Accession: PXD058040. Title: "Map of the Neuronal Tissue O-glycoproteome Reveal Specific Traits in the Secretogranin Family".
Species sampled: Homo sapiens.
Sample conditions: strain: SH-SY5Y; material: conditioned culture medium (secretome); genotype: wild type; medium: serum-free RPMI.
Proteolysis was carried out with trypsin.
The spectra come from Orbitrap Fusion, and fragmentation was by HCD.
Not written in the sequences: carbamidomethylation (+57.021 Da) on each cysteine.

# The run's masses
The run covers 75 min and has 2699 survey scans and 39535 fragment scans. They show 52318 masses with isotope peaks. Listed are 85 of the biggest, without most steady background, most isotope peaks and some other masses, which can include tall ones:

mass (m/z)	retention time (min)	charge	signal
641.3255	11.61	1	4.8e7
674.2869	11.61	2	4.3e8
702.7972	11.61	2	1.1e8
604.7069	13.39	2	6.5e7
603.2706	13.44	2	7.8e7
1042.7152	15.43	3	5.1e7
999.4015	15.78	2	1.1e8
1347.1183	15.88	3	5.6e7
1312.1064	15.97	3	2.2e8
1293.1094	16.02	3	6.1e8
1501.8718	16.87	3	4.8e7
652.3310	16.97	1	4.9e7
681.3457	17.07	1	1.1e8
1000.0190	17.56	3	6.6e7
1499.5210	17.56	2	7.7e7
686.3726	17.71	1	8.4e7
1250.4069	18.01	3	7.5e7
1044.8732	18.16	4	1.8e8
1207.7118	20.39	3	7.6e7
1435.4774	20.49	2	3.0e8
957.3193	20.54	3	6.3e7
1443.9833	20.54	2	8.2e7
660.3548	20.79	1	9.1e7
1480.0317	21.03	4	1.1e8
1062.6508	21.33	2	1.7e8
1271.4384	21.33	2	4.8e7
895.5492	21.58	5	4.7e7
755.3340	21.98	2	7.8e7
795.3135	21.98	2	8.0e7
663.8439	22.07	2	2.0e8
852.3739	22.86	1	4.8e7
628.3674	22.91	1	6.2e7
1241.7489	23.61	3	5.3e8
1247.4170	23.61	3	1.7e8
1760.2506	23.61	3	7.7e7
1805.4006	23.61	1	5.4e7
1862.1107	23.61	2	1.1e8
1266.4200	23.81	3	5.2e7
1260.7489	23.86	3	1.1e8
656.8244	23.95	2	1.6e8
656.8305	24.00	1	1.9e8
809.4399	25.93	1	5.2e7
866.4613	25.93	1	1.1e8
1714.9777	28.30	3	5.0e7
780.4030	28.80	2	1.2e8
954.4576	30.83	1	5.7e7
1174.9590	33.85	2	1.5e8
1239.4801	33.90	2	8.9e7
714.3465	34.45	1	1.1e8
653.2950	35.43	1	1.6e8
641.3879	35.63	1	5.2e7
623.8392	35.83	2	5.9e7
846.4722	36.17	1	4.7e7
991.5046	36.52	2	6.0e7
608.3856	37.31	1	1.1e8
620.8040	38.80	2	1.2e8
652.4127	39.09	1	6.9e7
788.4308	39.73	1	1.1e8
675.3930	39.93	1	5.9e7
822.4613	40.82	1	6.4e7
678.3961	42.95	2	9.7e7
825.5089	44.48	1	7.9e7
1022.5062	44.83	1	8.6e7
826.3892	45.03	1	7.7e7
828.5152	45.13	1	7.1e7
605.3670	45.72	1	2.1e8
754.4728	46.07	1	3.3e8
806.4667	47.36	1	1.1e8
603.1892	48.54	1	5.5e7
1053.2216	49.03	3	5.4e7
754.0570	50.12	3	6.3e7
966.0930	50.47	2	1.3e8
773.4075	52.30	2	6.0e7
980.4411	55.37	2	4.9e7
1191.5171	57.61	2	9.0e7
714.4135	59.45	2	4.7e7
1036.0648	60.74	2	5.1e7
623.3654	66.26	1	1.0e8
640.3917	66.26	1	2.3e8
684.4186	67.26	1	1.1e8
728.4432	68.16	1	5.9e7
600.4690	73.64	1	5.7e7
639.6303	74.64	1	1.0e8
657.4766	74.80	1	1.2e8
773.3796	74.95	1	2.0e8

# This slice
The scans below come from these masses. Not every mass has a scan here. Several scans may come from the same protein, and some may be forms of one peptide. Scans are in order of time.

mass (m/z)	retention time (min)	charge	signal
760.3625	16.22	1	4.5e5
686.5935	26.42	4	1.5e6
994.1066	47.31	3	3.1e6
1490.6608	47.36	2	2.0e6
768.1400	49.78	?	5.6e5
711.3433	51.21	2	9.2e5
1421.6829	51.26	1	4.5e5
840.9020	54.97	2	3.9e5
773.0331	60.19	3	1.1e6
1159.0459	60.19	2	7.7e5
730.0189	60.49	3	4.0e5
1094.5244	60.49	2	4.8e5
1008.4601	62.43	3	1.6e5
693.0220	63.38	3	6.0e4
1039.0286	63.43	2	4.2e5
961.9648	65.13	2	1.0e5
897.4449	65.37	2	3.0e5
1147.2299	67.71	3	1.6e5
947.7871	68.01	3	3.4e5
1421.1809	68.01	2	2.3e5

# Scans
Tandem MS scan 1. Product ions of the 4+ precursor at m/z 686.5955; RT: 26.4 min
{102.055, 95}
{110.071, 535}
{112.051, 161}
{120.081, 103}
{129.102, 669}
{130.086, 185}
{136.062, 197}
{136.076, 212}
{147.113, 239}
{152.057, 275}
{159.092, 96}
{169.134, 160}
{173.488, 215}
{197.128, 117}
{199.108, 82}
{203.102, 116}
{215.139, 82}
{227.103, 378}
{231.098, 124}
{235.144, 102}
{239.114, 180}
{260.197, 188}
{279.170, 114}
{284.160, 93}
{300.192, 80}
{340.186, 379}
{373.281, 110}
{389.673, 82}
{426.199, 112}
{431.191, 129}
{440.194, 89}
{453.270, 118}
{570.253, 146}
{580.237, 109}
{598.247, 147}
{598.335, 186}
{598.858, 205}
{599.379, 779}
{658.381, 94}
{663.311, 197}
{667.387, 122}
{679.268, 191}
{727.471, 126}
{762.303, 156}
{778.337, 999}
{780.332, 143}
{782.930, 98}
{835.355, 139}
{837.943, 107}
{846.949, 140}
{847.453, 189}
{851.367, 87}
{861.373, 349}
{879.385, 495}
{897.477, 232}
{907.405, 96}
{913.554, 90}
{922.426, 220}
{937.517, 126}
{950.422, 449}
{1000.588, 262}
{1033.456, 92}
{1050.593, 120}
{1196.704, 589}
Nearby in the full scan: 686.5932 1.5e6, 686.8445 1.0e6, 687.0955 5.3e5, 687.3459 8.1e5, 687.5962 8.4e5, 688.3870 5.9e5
ID: VYREDDTATEETHPVSWKPEIIK
Assignment confidence: 99%
Peak annotations: imm. E (102.06), imm. H (110.07), y(1)-H2O (129.10), y(1)-NH3 (130.09), imm. Y (136.08), y(1) (147.11), imm. W (159.09), int PV-CO (169.13), int PV (197.13), int PE-CO (199.11), int TE-CO (203.10), int PE (227.10), int TE (231.10), a(2) (235.14), int TH (239.11), y(2) (260.20), int PVS (284.16), y(5)++ (300.19), int PEI (340.19), y(3) (373.28), b(6)++ (389.67), b(7)-H2O++ (431.19), b(7)++ (440.19), int PEII (453.27), int PVSWK (598.34), y(10)++ (598.86), y(5) (599.38), y(11)-H2O++ (658.38), b(5) (663.31), y(11)++ (667.39), y(6) (727.47), b(6) (778.34), y(14)-H2O++ (837.94), y(14)++ (846.95), y(14)++ isotope (847.45), b(7)-H2O (861.37), b(7) (879.39), y(15)++ (897.48), b(16)-NH3++ (907.41), y(7) (913.55), a(8) (922.43), b(8) (950.42), y(8) (1000.59), b(9)-H2O (1033.46), y(10) (1196.70)

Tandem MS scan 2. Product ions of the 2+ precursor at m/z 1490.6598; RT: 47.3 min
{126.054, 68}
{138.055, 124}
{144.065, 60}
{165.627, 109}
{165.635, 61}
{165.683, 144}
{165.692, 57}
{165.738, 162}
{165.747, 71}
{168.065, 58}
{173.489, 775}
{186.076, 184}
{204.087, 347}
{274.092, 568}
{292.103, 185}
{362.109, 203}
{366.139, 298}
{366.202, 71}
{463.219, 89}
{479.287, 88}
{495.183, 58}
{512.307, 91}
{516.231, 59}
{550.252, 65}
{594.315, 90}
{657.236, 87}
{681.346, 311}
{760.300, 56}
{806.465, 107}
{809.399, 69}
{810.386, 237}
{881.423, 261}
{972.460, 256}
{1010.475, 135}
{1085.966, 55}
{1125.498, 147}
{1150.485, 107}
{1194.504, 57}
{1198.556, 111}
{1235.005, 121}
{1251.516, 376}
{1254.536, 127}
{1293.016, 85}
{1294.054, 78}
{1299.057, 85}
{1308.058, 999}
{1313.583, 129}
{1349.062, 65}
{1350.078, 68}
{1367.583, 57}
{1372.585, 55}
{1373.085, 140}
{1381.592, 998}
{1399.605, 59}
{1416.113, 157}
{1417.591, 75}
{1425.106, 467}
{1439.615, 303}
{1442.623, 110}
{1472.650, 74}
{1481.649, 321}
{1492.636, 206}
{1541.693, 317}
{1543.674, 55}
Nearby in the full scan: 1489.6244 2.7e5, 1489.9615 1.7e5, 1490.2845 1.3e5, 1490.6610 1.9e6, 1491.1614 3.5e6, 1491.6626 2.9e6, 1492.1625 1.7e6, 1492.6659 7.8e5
ID: ALVLDCHYPEDEVGQEDEAESDIFSI
Assignment confidence: 99%
Peak annotations: y(3) (366.20), int SDIF (463.22), y(4) (479.29), b(5) (512.31), y(5) (594.32), y(6) (681.35), b(7) (809.40), y(7) (810.39), y(8) (881.42), b(8) (972.46), y(9) (1010.48), b(19)++ (1085.97), y(10) (1125.50), b(20)++ (1150.49), b(10) (1198.56), y(21)++ (1235.01), b(22)++ (1251.52), y(11) (1254.54), b(23)-H2O++ (1299.06), b(23)++ (1308.06), b(11) (1313.58), y(23)++ (1349.06), b(24)-H2O++ (1372.59), b(24)-NH3++ (1373.09), b(24)++ (1381.59), b(25)-H2O++ (1416.11), b(25)++ (1425.11), y(13) (1439.62), b(12) (1442.62), prec-H2O++ (1481.65), b(13) (1541.69)

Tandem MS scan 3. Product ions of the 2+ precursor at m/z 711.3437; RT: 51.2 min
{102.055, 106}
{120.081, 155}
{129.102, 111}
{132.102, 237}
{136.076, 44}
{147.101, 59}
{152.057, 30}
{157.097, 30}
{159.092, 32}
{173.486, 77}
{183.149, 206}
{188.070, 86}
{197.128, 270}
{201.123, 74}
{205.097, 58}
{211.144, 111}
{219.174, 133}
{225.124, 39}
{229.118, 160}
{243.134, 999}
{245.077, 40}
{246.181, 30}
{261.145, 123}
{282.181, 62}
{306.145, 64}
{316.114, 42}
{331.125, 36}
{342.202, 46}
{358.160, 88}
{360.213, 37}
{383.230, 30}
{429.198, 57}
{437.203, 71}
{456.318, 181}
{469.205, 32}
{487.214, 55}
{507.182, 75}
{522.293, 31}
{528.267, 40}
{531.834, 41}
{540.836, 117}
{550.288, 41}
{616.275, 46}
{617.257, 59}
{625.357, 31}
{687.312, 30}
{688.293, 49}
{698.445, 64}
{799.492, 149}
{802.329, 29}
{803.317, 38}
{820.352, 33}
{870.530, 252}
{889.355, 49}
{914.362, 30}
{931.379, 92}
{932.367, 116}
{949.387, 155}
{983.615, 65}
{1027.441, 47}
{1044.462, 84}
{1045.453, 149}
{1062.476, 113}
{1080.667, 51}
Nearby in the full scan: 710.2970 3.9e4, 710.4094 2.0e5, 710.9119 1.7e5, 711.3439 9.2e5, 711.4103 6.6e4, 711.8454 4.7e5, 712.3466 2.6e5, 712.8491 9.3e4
ID: GVDNTFADELVEL
Assignment confidence: 99%
Peak annotations: imm. E (102.06), imm. F (120.08), a(2) (129.10), y(1) (132.10), b(2) (157.10), int VE-CO (201.12), int VE (229.12), y(2)-H2O (243.13), int DE (245.08), y(2) (261.15), int ADE (316.11), int DNT (331.13), y(3)-H2O (342.20), int DEL (358.16), y(3) (360.21), int ADEL (429.20), b(5)-H2O (469.21), b(5) (487.21), b(6)-H2O (616.28), b(6)-NH3 (617.26), b(7)-H2O (687.31), b(7)-NH3 (688.29), b(8)-H2O (802.33), b(8)-NH3 (803.32), b(8) (820.35), b(9)-H2O (931.38), b(9)-NH3 (932.37), b(9) (949.39), b(10)-H2O (1044.46), b(10)-NH3 (1045.45), b(10) (1062.48)

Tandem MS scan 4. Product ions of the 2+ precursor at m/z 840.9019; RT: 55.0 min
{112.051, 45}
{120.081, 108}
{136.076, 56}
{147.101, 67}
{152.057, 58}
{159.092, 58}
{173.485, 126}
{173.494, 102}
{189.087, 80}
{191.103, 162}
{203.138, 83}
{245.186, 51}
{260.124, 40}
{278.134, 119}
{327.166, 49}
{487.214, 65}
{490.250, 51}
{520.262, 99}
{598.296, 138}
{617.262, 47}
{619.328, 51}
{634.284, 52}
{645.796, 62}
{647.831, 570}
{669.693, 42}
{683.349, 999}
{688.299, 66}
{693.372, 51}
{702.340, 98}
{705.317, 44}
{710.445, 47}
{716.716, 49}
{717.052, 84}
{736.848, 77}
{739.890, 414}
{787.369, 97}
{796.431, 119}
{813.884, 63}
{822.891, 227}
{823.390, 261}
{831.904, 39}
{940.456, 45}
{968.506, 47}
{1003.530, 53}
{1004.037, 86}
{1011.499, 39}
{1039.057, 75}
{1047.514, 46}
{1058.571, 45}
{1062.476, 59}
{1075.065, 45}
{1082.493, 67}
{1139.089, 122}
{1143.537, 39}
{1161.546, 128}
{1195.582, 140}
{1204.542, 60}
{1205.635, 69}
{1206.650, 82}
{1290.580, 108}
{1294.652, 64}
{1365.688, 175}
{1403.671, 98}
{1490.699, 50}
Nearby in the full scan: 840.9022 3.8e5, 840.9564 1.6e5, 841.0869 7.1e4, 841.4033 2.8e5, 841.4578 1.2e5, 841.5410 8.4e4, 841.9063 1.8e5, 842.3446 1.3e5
Against scan 3, this peptide measures about 259.12 Da heavier. The peaks in common include scan 3's b(5) and b(10). Shifted by that mass: scan 3's y(2) to 520.26 (y(5) here), y(3) to 619.33 (y(6) here).
ID: GVDNTFADELVELSTA
Assignment confidence: 99%
Peak annotations: imm. F (120.08), y(2) (191.10), y(3)-H2O (260.12), y(3) (278.13), b(5) (487.21), y(5) (520.26), b(6)-NH3 (617.26), y(6) (619.33), b(6) (634.28), b(7)-NH3 (688.30), b(7) (705.32), prec-H2O++ (831.90), y(10) (1047.51), b(10) (1062.48), b(11)-H2O (1143.54), b(11) (1161.55), b(12) (1290.58), b(13) (1403.67), b(14) (1490.70)

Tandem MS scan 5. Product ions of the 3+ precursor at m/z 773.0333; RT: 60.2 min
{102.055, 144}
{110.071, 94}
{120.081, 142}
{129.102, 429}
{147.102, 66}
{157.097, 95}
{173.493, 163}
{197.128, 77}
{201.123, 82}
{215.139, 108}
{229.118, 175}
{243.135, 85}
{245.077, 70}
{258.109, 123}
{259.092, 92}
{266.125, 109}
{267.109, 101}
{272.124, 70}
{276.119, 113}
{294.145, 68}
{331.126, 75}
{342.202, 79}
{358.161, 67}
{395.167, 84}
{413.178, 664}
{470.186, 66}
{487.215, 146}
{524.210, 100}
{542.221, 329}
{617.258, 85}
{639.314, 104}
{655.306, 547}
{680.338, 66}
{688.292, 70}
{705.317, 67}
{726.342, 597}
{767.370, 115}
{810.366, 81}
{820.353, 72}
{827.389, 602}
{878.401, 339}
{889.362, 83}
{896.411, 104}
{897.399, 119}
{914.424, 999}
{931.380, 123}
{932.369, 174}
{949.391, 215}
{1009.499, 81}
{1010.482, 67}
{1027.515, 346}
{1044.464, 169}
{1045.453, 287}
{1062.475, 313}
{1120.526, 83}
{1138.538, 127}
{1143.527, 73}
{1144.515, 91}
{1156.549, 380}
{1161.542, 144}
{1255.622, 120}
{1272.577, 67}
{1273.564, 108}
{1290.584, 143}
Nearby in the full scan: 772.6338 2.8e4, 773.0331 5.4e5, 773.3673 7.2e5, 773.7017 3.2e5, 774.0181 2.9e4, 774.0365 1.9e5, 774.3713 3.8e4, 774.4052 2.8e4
Against scan 4, the neutral mass is about 636.29 Da heavier. Shared peaks include that scan's b(5), b(7), b(10), b(11) and b(12). Shifted by that mass: scan 4's y(2) to 827.39 (y(7) here), y(3) to 914.42 (y(8) here), y(5) to 1156.55 (y(10) here), y(6) to 1255.62 (y(11) here).
ID: GVDNTFADELVELSTALEHQE
Assignment confidence: 99%
Peak annotations: imm. E (102.06), imm. H (110.07), imm. F (120.08), a(2) (129.10), b(2) (157.10), int LS (201.12), int EL-CO (215.14), int VE (229.12), int EL (243.14), int DE (245.08), y(2)-H2O (258.11), y(2)-NH3 (259.09), int HQ (266.13), int EH (267.11), b(3) (272.12), y(2) (276.12), int DNT (331.13), int ELV (342.20), int DEL (358.16), y(3)-H2O (395.17), y(3) (413.18), b(5)-NH3 (470.19), b(5) (487.22), y(4)-H2O (524.21), y(4) (542.22), b(6)-NH3 (617.26), y(5) (655.31), b(7)-NH3 (688.29), b(7) (705.32), y(6) (726.34), y(7)-NH3 (810.37), b(8) (820.35), y(7) (827.39), y(8)-H2O (896.41), y(8)-NH3 (897.40), y(8) (914.42), b(9)-H2O (931.38), b(9)-NH3 (932.37), b(9) (949.39), y(9)-H2O (1009.50), y(9)-NH3 (1010.48), y(9) (1027.52), b(10)-H2O (1044.46), b(10)-NH3 (1045.45), b(10) (1062.48), y(10)-H2O (1138.54), b(11)-H2O (1143.53), b(11)-NH3 (1144.52), y(10) (1156.55), b(11) (1161.54), y(11) (1255.62), b(12)-H2O (1272.58), b(12)-NH3 (1273.56), b(12) (1290.58)

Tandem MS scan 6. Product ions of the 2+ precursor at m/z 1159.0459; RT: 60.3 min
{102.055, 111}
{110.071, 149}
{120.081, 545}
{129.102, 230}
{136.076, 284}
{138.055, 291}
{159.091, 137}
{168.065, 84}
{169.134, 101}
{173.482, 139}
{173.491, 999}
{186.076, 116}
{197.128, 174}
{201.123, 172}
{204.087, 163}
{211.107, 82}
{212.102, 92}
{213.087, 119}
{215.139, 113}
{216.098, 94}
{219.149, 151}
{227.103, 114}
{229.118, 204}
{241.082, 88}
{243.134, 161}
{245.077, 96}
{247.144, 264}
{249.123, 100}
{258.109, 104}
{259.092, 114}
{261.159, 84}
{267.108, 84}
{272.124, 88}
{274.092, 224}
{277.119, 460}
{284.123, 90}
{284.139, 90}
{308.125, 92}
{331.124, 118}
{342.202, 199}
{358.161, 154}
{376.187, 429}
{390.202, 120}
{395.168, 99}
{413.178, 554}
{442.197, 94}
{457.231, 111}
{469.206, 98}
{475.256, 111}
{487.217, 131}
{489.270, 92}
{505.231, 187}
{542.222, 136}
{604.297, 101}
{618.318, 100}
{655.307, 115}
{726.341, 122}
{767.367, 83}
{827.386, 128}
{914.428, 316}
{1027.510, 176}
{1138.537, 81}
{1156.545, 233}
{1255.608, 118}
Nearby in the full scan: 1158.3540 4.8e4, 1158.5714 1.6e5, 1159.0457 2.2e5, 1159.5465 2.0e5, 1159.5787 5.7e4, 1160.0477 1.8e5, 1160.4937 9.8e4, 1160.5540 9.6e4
Same neutral mass as scan 5, at another charge and at about the same time. Shared peaks include that scan's y(4), y(5), y(6), y(7), y(8), y(9), y(10) and y(11).
ID: GVDNTFADELVELSTALEHQE
Assignment confidence: 99%
Peak annotations: imm. E (102.06), imm. H (110.07), imm. F (120.08), a(2) (129.10), y(2)-H2O (258.11), y(2)-NH3 (259.09), b(3) (272.12), int DNT (331.12), int ELV (342.20), int DEL (358.16), y(3)-H2O (395.17), y(3) (413.18), int DELV (457.23), b(5)-H2O (469.21), b(5) (487.22), y(4) (542.22), y(5) (655.31), y(6) (726.34), y(7) (827.39), y(8) (914.43), y(9) (1027.51), y(10)-H2O (1138.54), y(10) (1156.55), y(11) (1255.61)

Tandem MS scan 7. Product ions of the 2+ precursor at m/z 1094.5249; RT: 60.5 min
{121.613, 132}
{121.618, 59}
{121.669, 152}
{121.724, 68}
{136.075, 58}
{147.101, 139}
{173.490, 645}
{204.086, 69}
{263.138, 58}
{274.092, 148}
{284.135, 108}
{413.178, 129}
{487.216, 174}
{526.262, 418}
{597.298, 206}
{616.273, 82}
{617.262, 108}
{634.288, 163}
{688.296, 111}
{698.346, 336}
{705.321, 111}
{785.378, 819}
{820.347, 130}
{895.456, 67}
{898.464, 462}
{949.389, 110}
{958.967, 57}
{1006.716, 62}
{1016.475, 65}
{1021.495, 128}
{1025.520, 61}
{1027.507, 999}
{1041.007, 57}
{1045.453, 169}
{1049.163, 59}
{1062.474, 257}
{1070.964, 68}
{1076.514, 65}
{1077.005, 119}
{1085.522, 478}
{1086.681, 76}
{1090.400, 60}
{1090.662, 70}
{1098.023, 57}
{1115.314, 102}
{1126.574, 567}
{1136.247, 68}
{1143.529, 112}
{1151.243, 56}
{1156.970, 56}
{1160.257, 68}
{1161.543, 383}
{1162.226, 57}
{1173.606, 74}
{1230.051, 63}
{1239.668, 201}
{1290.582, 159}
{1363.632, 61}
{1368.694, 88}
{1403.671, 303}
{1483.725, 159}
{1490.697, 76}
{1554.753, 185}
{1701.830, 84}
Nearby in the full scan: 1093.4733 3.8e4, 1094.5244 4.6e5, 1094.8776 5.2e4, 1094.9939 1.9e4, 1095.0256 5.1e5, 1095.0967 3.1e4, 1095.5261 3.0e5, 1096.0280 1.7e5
Compared with scan 6, this peptide measures about 129.04 Da lighter. Recurring here: scan 6's b(5). Shifted by that mass: scan 6's y(3) to 284.14 (y(2) here), y(4) to 413.18 (y(3) here), y(5) to 526.26 (y(4) here), y(6) to 597.30 (y(5) here), y(7) to 698.35 (y(6) here).
ID: GVDNTFADELVELSTALEHQ
Assignment confidence: 99%
Peak annotations: y(2) (284.14), y(3) (413.18), b(5) (487.22), y(4) (526.26), y(5) (597.30), b(6)-H2O (616.27), b(6)-NH3 (617.26), b(6) (634.29), b(7)-NH3 (688.30), y(6) (698.35), b(7) (705.32), y(7) (785.38), b(8) (820.35), y(8) (898.46), b(9) (949.39), y(17)++ (958.97), y(18)++ (1016.48), b(19)++ (1021.50), y(9) (1027.51), b(10)-NH3 (1045.45), b(10) (1062.47), prec-H2O++ (1085.52), y(10) (1126.57), b(11)-H2O (1143.53), b(11) (1161.54), y(11) (1239.67), b(12) (1290.58), y(12) (1368.69), b(13) (1403.67), y(13) (1483.73), b(14) (1490.70), y(14) (1554.75), y(15) (1701.83)

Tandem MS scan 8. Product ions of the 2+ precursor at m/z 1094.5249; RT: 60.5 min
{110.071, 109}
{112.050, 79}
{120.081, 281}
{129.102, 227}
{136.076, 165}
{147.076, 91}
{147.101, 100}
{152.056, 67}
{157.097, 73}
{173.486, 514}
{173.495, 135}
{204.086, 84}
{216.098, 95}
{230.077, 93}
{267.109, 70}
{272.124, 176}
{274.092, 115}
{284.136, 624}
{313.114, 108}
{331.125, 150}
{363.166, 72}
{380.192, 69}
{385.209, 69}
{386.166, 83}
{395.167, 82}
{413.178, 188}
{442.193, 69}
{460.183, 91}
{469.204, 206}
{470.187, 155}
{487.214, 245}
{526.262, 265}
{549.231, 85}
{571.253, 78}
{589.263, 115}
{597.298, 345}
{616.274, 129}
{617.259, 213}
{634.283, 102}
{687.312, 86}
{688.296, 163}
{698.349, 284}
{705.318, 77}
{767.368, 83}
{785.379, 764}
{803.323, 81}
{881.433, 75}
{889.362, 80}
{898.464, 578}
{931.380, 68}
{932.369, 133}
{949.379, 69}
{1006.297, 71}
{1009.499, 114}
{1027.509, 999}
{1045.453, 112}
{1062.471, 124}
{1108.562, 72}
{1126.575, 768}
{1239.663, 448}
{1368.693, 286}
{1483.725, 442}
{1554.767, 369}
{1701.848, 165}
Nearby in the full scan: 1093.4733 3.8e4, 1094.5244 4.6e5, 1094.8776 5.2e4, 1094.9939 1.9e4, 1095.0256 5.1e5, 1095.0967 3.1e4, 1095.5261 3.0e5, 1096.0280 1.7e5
The same precursor as scan 7 and at about the same time. Recurring here: that scan's y(8), y(9), y(10), y(11), y(12), y(13), y(14) and y(15).
ID: GVDNTFADELVELSTALEHQ
Assignment confidence: 99%
Peak annotations: imm. H (110.07), imm. F (120.08), a(2) (129.10), y(1) (147.08), b(2) (157.10), int NT (216.10), int DN (230.08), y(2)-NH3 (267.11), b(3) (272.12), y(2) (284.14), int DNT-H2O (313.11), int DNT (331.13), int NTF (363.17), int LEH (380.19), b(4) (386.17), y(3)-H2O (395.17), y(3) (413.18), b(5)-H2O (469.20), b(5)-NH3 (470.19), b(5) (487.21), y(4) (526.26), y(5) (597.30), b(6)-H2O (616.27), b(6)-NH3 (617.26), b(6) (634.28), b(7)-H2O (687.31), b(7)-NH3 (688.30), y(6) (698.35), b(7) (705.32), y(7)-H2O (767.37), y(7) (785.38), b(8)-NH3 (803.32), y(8)-NH3 (881.43), y(8) (898.46), b(9)-H2O (931.38), b(9)-NH3 (932.37), y(9)-H2O (1009.50), y(9) (1027.51), b(10)-NH3 (1045.45), b(10) (1062.47), y(10)-H2O (1108.56), y(10) (1126.58), y(11) (1239.66), y(12) (1368.69), y(13) (1483.73), y(14) (1554.77), y(15) (1701.85)

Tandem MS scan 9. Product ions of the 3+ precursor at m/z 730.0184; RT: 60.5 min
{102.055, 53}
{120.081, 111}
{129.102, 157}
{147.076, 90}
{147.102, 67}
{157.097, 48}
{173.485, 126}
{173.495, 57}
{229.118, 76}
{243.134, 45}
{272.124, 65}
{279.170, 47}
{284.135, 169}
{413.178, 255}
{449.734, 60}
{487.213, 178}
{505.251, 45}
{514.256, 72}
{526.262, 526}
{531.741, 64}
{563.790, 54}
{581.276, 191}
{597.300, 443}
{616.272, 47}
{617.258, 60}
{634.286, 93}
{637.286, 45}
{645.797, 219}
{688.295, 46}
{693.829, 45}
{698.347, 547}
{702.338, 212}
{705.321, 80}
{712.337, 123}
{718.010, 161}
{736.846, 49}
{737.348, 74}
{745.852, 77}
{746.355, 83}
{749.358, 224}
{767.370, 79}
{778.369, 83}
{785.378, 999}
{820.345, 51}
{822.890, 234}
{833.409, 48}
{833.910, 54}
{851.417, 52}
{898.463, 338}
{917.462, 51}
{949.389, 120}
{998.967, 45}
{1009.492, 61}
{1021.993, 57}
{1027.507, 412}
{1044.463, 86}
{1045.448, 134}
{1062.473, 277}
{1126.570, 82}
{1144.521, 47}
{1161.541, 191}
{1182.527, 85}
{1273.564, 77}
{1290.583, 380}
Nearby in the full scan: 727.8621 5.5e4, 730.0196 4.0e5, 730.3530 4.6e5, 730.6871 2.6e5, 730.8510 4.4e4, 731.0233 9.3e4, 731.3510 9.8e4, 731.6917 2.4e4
The same neutral mass as scan 7, at another charge and at about the same time. Shared peaks include scan 7's y(3), y(4), y(5), y(6), y(7), y(8), y(9) and y(10).
ID: GVDNTFADELVELSTALEHQ
Assignment confidence: 99%
Peak annotations: imm. E (102.06), imm. F (120.08), a(2) (129.10), y(1) (147.08), b(2) (157.10), int VE (229.12), int EL (243.13), b(3) (272.12), y(2) (284.14), y(3) (413.18), y(8)++ (449.73), b(5) (487.21), y(9)-H2O++ (505.25), y(9)++ (514.26), y(4) (526.26), y(10)++ (563.79), y(5) (597.30), b(6)-H2O (616.27), b(6)-NH3 (617.26), b(6) (634.29), b(7)-NH3 (688.30), y(6) (698.35), b(7) (705.32), y(7)-H2O (767.37), y(7) (785.38), b(8) (820.35), y(15)++ (851.42), y(8) (898.46), b(9) (949.39), y(9)-H2O (1009.49), y(9) (1027.51), b(10)-H2O (1044.46), b(10)-NH3 (1045.45), b(10) (1062.47), y(10) (1126.57), b(11)-NH3 (1144.52), b(11) (1161.54), b(12)-NH3 (1273.56), b(12) (1290.58)

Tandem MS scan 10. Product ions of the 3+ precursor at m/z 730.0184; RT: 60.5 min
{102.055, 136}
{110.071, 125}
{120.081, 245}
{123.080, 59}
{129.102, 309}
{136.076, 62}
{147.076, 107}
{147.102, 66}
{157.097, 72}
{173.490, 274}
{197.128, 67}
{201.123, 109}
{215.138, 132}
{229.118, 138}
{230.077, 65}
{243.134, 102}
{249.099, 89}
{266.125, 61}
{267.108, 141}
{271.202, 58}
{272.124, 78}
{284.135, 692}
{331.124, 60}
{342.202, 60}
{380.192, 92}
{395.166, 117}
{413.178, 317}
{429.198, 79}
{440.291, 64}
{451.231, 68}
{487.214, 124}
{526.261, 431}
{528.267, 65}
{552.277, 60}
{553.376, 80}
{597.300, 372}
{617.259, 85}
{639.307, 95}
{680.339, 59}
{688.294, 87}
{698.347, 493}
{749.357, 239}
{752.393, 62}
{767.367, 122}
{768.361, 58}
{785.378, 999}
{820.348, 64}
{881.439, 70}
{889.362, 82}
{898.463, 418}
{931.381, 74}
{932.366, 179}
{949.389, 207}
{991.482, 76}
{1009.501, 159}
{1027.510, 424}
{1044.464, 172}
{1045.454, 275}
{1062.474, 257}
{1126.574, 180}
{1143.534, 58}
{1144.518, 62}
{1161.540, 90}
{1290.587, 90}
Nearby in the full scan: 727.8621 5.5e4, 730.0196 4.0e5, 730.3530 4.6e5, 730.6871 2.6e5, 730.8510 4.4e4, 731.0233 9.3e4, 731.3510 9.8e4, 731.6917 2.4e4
Same precursor as scan 9 and at about the same time. Shared peaks include scan 9's y(3), y(4), y(5), y(6), y(7), y(8), y(9) and y(10).
ID: GVDNTFADELVELSTALEHQ
Assignment confidence: 99%
Peak annotations: imm. E (102.06), imm. H (110.07), imm. F (120.08), a(2) (129.10), y(1) (147.08), b(2) (157.10), int LS (201.12), int EL-CO (215.14), int VE (229.12), int DN (230.08), int EL (243.13), y(2)-H2O (266.13), y(2)-NH3 (267.11), b(3) (272.12), y(2) (284.14), int DNT (331.12), int ELV (342.20), int LEH (380.19), y(3)-H2O (395.17), y(3) (413.18), int ADEL (429.20), int ALEH (451.23), b(5) (487.21), y(4) (526.26), y(5) (597.30), b(6)-NH3 (617.26), y(6)-H2O (680.34), b(7)-NH3 (688.29), y(6) (698.35), y(7)-H2O (767.37), y(7) (785.38), b(8) (820.35), y(8)-NH3 (881.44), y(8) (898.46), b(9)-H2O (931.38), b(9)-NH3 (932.37), b(9) (949.39), y(9)-H2O (1009.50), y(9) (1027.51), b(10)-H2O (1044.46), b(10)-NH3 (1045.45), b(10) (1062.47), y(10) (1126.57), b(11)-H2O (1143.53), b(11)-NH3 (1144.52), b(11) (1161.54), b(12) (1290.59)

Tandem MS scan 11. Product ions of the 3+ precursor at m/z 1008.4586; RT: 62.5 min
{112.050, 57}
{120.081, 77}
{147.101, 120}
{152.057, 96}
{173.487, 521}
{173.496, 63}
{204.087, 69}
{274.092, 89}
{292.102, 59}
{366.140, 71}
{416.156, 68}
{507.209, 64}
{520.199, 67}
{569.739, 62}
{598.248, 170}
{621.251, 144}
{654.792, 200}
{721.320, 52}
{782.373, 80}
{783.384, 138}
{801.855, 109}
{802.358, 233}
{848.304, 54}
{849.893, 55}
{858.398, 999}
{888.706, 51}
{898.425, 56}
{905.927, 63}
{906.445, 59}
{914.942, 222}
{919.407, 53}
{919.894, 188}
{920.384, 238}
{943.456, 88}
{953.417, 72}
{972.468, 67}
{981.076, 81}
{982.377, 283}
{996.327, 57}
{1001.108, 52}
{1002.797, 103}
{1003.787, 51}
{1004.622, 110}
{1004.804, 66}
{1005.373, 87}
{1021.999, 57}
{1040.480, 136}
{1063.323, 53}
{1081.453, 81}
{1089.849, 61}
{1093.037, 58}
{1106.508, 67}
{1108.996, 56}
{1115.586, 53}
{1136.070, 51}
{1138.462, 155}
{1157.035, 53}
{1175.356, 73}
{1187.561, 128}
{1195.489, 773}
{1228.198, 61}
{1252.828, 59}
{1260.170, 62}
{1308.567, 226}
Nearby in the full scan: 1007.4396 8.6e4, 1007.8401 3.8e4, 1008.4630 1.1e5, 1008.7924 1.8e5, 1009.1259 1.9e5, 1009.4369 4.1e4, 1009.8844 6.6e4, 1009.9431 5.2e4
ID: LPESENLQEFWDNLIGGVDM(+15.99)VTDDDR
Assignment confidence: 90%
Peak annotations: imm. F (120.08), int WDN (416.16), y(4) (520.20), y(10)++ (569.74), y(11)++ (598.25), y(5) (621.25), y(12)++ (654.79), b(7) (783.38), y(8) (982.38), prec-NH3+++ (1002.80), b(9) (1040.48), y(9) (1081.45), y(10) (1138.46), b(10) (1187.56), y(11) (1195.49), y(12) (1308.57)

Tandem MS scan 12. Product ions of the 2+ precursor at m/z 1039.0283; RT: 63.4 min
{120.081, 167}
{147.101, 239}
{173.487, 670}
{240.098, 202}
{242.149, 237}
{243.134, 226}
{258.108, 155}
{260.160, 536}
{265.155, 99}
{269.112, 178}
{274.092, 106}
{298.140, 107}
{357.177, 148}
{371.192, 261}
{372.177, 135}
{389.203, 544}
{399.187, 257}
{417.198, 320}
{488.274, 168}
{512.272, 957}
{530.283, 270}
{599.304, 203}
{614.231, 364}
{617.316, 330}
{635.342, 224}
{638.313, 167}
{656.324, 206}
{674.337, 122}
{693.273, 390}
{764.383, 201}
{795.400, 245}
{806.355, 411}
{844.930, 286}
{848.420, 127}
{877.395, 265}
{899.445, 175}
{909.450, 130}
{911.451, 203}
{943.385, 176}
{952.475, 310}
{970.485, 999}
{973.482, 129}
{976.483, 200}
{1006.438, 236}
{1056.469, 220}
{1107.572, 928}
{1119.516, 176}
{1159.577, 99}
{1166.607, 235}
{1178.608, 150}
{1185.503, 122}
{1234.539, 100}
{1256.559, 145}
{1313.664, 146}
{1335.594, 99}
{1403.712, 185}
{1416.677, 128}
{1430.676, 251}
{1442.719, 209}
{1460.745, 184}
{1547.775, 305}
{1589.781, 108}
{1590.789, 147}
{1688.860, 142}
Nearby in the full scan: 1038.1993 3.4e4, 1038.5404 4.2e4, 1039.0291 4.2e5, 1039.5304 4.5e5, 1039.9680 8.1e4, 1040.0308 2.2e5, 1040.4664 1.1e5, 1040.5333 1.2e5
ID: DTVTISGPQAPVFEFVEQL
Assignment confidence: 99%
Peak annotations: imm. F (120.08), int EQ-H2O (240.10), y(2)-H2O (242.15), y(2)-NH3 (243.13), int EQ (258.11), y(2) (260.16), b(3)-H2O (298.14), int VEQ (357.18), y(3)-H2O (371.19), y(3)-NH3 (372.18), y(3) (389.20), b(4)-H2O (399.19), b(4) (417.20), y(4) (488.27), b(5)-H2O (512.27), b(5) (530.28), b(6)-H2O (599.30), b(6) (617.32), y(5) (635.34), b(7)-H2O (656.32), b(7) (674.34), y(6) (764.38), b(9) (899.45), y(7) (911.45), b(10)-H2O (952.48), b(10) (970.49), y(9) (1107.57), b(12) (1166.61), y(10) (1178.61), b(13) (1313.66), y(12) (1403.71), b(14) (1442.72), y(13) (1460.75), y(14) (1547.78), b(15) (1589.78), b(15) isotope (1590.79), b(16) (1688.86)

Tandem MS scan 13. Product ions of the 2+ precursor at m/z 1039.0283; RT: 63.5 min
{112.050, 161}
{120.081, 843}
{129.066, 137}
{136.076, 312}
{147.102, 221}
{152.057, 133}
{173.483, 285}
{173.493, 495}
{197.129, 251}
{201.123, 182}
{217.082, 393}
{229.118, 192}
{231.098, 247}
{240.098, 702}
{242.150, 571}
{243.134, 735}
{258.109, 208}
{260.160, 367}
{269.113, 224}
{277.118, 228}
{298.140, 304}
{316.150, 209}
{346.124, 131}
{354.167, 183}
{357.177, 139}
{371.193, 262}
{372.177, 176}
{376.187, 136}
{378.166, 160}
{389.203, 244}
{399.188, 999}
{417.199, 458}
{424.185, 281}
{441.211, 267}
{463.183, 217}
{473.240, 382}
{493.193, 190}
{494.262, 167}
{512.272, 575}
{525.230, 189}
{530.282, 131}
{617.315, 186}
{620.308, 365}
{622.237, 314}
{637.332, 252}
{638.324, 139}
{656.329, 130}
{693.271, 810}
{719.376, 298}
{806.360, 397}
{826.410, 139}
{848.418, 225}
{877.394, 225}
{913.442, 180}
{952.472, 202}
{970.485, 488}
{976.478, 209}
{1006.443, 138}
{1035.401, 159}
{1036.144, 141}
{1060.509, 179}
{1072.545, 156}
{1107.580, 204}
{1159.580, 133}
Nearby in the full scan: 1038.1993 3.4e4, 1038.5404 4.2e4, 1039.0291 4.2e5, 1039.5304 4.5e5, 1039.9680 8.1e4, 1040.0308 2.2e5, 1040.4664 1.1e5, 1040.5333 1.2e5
The same precursor as scan 12 and at about the same time. The peaks in common include scan 12's b(4), b(5), b(6), b(10), y(2), y(3) and y(9).
ID: DTVTISGPQAPVFEFVEQL
Assignment confidence: 90%
Peak annotations: imm. F (120.08), b(2) (217.08), y(2)-H2O (242.15), y(2)-NH3 (243.13), y(2) (260.16), b(3)-H2O (298.14), b(3) (316.15), int VEQ (357.18), y(3)-H2O (371.19), y(3)-NH3 (372.18), int VFE (376.19), y(3) (389.20), b(4)-H2O (399.19), b(4) (417.20), int FEF (424.19), int PVFE (473.24), b(5)-H2O (512.27), b(5) (530.28), b(6) (617.32), int PVFEF (620.31), b(7)-H2O (656.33), int PVFEFV (719.38), b(10)-H2O (952.47), b(10) (970.49), y(9) (1107.58)

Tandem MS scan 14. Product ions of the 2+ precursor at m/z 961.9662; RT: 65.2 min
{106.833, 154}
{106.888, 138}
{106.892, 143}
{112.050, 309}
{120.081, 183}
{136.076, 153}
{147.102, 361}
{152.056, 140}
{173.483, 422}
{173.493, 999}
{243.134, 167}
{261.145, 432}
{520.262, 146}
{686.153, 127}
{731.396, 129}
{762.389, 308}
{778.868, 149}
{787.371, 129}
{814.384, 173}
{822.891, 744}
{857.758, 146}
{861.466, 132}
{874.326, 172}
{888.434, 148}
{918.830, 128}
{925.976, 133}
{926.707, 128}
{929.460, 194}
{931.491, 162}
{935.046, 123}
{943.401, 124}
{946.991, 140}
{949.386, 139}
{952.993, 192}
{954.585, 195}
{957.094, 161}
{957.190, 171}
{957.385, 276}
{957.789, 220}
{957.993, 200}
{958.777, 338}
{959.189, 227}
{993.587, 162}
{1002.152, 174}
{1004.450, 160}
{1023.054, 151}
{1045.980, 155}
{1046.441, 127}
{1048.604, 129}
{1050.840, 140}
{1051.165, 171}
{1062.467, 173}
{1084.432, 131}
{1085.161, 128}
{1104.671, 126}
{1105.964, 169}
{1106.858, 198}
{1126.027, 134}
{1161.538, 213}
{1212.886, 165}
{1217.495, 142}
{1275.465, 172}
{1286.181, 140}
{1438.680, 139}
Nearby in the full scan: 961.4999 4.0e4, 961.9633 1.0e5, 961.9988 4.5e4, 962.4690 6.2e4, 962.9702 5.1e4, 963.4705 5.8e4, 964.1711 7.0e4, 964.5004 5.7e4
Compared with scan 4, the neutral mass is about 242.13 Da heavier. The peaks in common include that scan's b(10) and b(11). Shifted by that mass: that scan's y(3) to 520.26 (y(5) here), y(5) to 762.39 (y(7) here), y(6) to 861.47 (y(8) here).
ID: GVDNTFADELVELSTALE
Assignment confidence: 80%
Peak annotations: imm. F (120.08), y(2)-H2O (243.13), y(2) (261.15), y(5) (520.26), y(7) (762.39), y(8) (861.47), b(9) (949.39), b(10) (1062.47), b(11) (1161.54)

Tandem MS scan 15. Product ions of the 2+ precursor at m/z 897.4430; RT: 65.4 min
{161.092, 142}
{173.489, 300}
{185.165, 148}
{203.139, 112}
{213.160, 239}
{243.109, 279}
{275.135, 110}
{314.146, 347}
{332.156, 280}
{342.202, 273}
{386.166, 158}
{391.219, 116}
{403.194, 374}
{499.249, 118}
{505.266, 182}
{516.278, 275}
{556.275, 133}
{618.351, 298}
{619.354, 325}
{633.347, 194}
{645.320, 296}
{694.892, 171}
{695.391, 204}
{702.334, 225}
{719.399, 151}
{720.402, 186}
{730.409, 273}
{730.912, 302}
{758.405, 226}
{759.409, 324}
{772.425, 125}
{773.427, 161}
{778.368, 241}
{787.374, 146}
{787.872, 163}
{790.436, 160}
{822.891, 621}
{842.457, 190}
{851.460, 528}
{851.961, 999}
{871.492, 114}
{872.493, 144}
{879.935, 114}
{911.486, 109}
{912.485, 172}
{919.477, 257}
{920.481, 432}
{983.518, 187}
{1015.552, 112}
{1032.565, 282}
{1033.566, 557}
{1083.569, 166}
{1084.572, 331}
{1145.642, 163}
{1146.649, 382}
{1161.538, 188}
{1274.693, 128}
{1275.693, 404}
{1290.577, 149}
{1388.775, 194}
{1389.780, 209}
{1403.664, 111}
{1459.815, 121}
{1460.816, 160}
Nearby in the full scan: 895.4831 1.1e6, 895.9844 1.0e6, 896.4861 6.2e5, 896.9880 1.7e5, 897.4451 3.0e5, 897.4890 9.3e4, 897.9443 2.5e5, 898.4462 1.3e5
Relative to scan 4, this peptide measures about 113.08 Da heavier. Recurring here: that scan's b(11), b(12) and b(13). Moved by the same mass: scan 4's y(3) to 391.22 (y(4) here), y(5) to 633.35 (y(6) here).
ID: GVDNTFADELVELSTAL
Assignment confidence: 65%
Peak annotations: y(2) (203.14), b(4) (386.17), y(4) (391.22), y(6) (633.35), b(11) (1161.54), b(12) (1290.58), b(13) (1403.66)

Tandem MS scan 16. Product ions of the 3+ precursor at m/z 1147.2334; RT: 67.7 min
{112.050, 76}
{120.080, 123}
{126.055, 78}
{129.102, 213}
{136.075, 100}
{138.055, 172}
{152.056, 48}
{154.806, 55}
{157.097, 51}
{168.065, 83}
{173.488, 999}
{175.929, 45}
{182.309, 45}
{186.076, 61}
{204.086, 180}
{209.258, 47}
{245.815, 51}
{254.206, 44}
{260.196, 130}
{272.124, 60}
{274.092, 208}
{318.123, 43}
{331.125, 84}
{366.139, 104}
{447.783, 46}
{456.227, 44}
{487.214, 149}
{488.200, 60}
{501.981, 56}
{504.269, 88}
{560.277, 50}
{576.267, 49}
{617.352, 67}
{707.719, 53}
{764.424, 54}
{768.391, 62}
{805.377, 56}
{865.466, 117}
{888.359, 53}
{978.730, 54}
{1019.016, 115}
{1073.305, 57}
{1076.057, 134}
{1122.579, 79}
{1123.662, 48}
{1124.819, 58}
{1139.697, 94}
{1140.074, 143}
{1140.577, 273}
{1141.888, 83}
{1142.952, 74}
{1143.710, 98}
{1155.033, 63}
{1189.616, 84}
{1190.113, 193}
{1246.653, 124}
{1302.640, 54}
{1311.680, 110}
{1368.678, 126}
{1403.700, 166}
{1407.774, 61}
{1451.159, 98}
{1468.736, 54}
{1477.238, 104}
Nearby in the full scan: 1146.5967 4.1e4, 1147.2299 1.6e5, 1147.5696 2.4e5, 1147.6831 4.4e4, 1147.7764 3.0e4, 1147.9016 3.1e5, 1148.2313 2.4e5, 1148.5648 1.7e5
Relative to scan 5, the neutral mass is about 1122.60 Da heavier. Recurring here: that scan's b(2), b(3) and b(5).
ID: GVDNTFADELVELSTALEHQEYITFLEDLK
Assignment confidence: 90%
Peak annotations: imm. F (120.08), a(2) (129.10), imm. Y (136.08), b(2) (157.10), y(2) (260.20), b(3) (272.12), int DNT (331.13), b(5) (487.21), y(4) (504.27), y(5) (617.35), y(6) (764.42), y(12)++ (768.39), y(7) (865.47), y(17)++ (1019.02), y(19)++ (1140.07), y(19)++ isotope (1140.58), y(20)++ (1189.62), y(20)++ isotope (1190.11), y(24)++ (1403.70), y(25)++ (1477.24)

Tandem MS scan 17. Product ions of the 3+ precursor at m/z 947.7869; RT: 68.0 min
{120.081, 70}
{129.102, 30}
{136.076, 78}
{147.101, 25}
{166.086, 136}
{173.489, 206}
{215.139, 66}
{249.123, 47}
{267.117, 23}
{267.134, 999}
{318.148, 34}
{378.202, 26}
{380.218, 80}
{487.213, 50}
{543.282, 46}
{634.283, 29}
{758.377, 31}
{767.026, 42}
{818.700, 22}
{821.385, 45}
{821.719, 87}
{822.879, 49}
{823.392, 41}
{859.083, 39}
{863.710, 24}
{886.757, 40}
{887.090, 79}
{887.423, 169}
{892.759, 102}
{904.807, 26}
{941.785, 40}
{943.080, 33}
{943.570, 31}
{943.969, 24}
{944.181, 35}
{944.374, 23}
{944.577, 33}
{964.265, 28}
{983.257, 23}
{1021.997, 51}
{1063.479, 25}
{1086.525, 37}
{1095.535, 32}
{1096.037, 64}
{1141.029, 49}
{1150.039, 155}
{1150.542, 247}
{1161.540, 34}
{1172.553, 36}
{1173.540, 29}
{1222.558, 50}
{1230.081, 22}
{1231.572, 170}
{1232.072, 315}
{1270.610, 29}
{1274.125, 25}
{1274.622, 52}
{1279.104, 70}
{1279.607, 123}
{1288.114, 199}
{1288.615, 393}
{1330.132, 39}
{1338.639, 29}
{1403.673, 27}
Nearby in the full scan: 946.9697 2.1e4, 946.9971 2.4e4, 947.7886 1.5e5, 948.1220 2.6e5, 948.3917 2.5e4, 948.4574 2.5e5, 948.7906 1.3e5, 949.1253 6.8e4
Relative to scan 16, this peptide measures about 598.34 Da lighter. Recurring here: that scan's b(5). Shifted by that mass: that scan's y(6) to 166.09 (y(1) here), y(7) to 267.13 (y(2) here).
ID: GVDNTFADELVELSTALEHQEYITF
Assignment confidence: 90%
Peak annotations: imm. F (120.08), a(2) (129.10), imm. Y (136.08), y(1) (166.09), int IT (215.14), y(2)-H2O (249.12), y(2) (267.13), int YIT (378.20), y(3) (380.22), b(5) (487.21), y(4) (543.28), b(6) (634.28), prec-H2O+++ (941.79), y(19)-H2O++ (1095.54), y(19)-H2O++ isotope (1096.04), b(21)-H2O++ (1141.03), b(21)++ (1150.04), b(21)++ isotope (1150.54), b(11) (1161.54), b(22)-H2O++ (1222.56), b(22)++ (1231.57), b(22)++ isotope (1232.07), b(23)-H2O++ (1279.10), b(23)-NH3++ (1279.61), b(23)++ (1288.11), b(23)++ isotope (1288.62), b(24)-NH3++ (1330.13), b(24)++ (1338.64), b(13) (1403.67)

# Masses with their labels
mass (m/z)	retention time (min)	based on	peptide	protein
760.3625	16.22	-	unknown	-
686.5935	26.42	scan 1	VYREDDTATEETHPVSWKPEIIK	PLRG1
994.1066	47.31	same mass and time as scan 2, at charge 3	ALVLDCHYPEDEVGQEDEAESDIFSI	C1QBP
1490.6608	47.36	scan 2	ALVLDCHYPEDEVGQEDEAESDIFSI	C1QBP
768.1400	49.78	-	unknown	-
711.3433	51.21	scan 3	GVDNTFADELVEL	C1QBP
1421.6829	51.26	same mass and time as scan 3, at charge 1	GVDNTFADELVEL	C1QBP
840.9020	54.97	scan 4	GVDNTFADELVELSTA	C1QBP
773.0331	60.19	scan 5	GVDNTFADELVELSTALEHQE	C1QBP
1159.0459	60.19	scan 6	GVDNTFADELVELSTALEHQE	C1QBP
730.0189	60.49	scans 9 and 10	GVDNTFADELVELSTALEHQ	C1QBP
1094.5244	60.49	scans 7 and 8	GVDNTFADELVELSTALEHQ	C1QBP
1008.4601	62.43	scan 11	LPESENLQEFWDNLIGGVDM(+15.99)VTDDDR	FASN
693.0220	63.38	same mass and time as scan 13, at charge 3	DTVTISGPQAPVFEFVEQL	FASN
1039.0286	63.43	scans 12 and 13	DTVTISGPQAPVFEFVEQL	FASN
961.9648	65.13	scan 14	GVDNTFADELVELSTALE (uncertain)	C1QBP, if the peptide is right
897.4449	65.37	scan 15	GVDNTFADELVELSTAL (uncertain)	C1QBP, if the peptide is right
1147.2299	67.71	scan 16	GVDNTFADELVELSTALEHQEYITFLEDLK	C1QBP
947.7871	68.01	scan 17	GVDNTFADELVELSTALEHQEYITF	C1QBP
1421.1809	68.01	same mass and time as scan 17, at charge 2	GVDNTFADELVELSTALEHQEYITF	C1QBP

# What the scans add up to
- Scans 2, 3, 4, 5, 6, 7, 8, 9, 10, 16 and 17: 7 peptides of Complement component 1 Q subcomponent-binding protein, mitochondrial (C1QBP, Q07021). These scans cover residues 181-206 and 247-276 of its 282 residues. Scans 14 and 15 may belong here too.
- Scans 11, 12 and 13: 2 peptides of Fatty acid synthase (FASN, P49327). These scans cover residues 13-38 and 647-665 of its 2511 residues.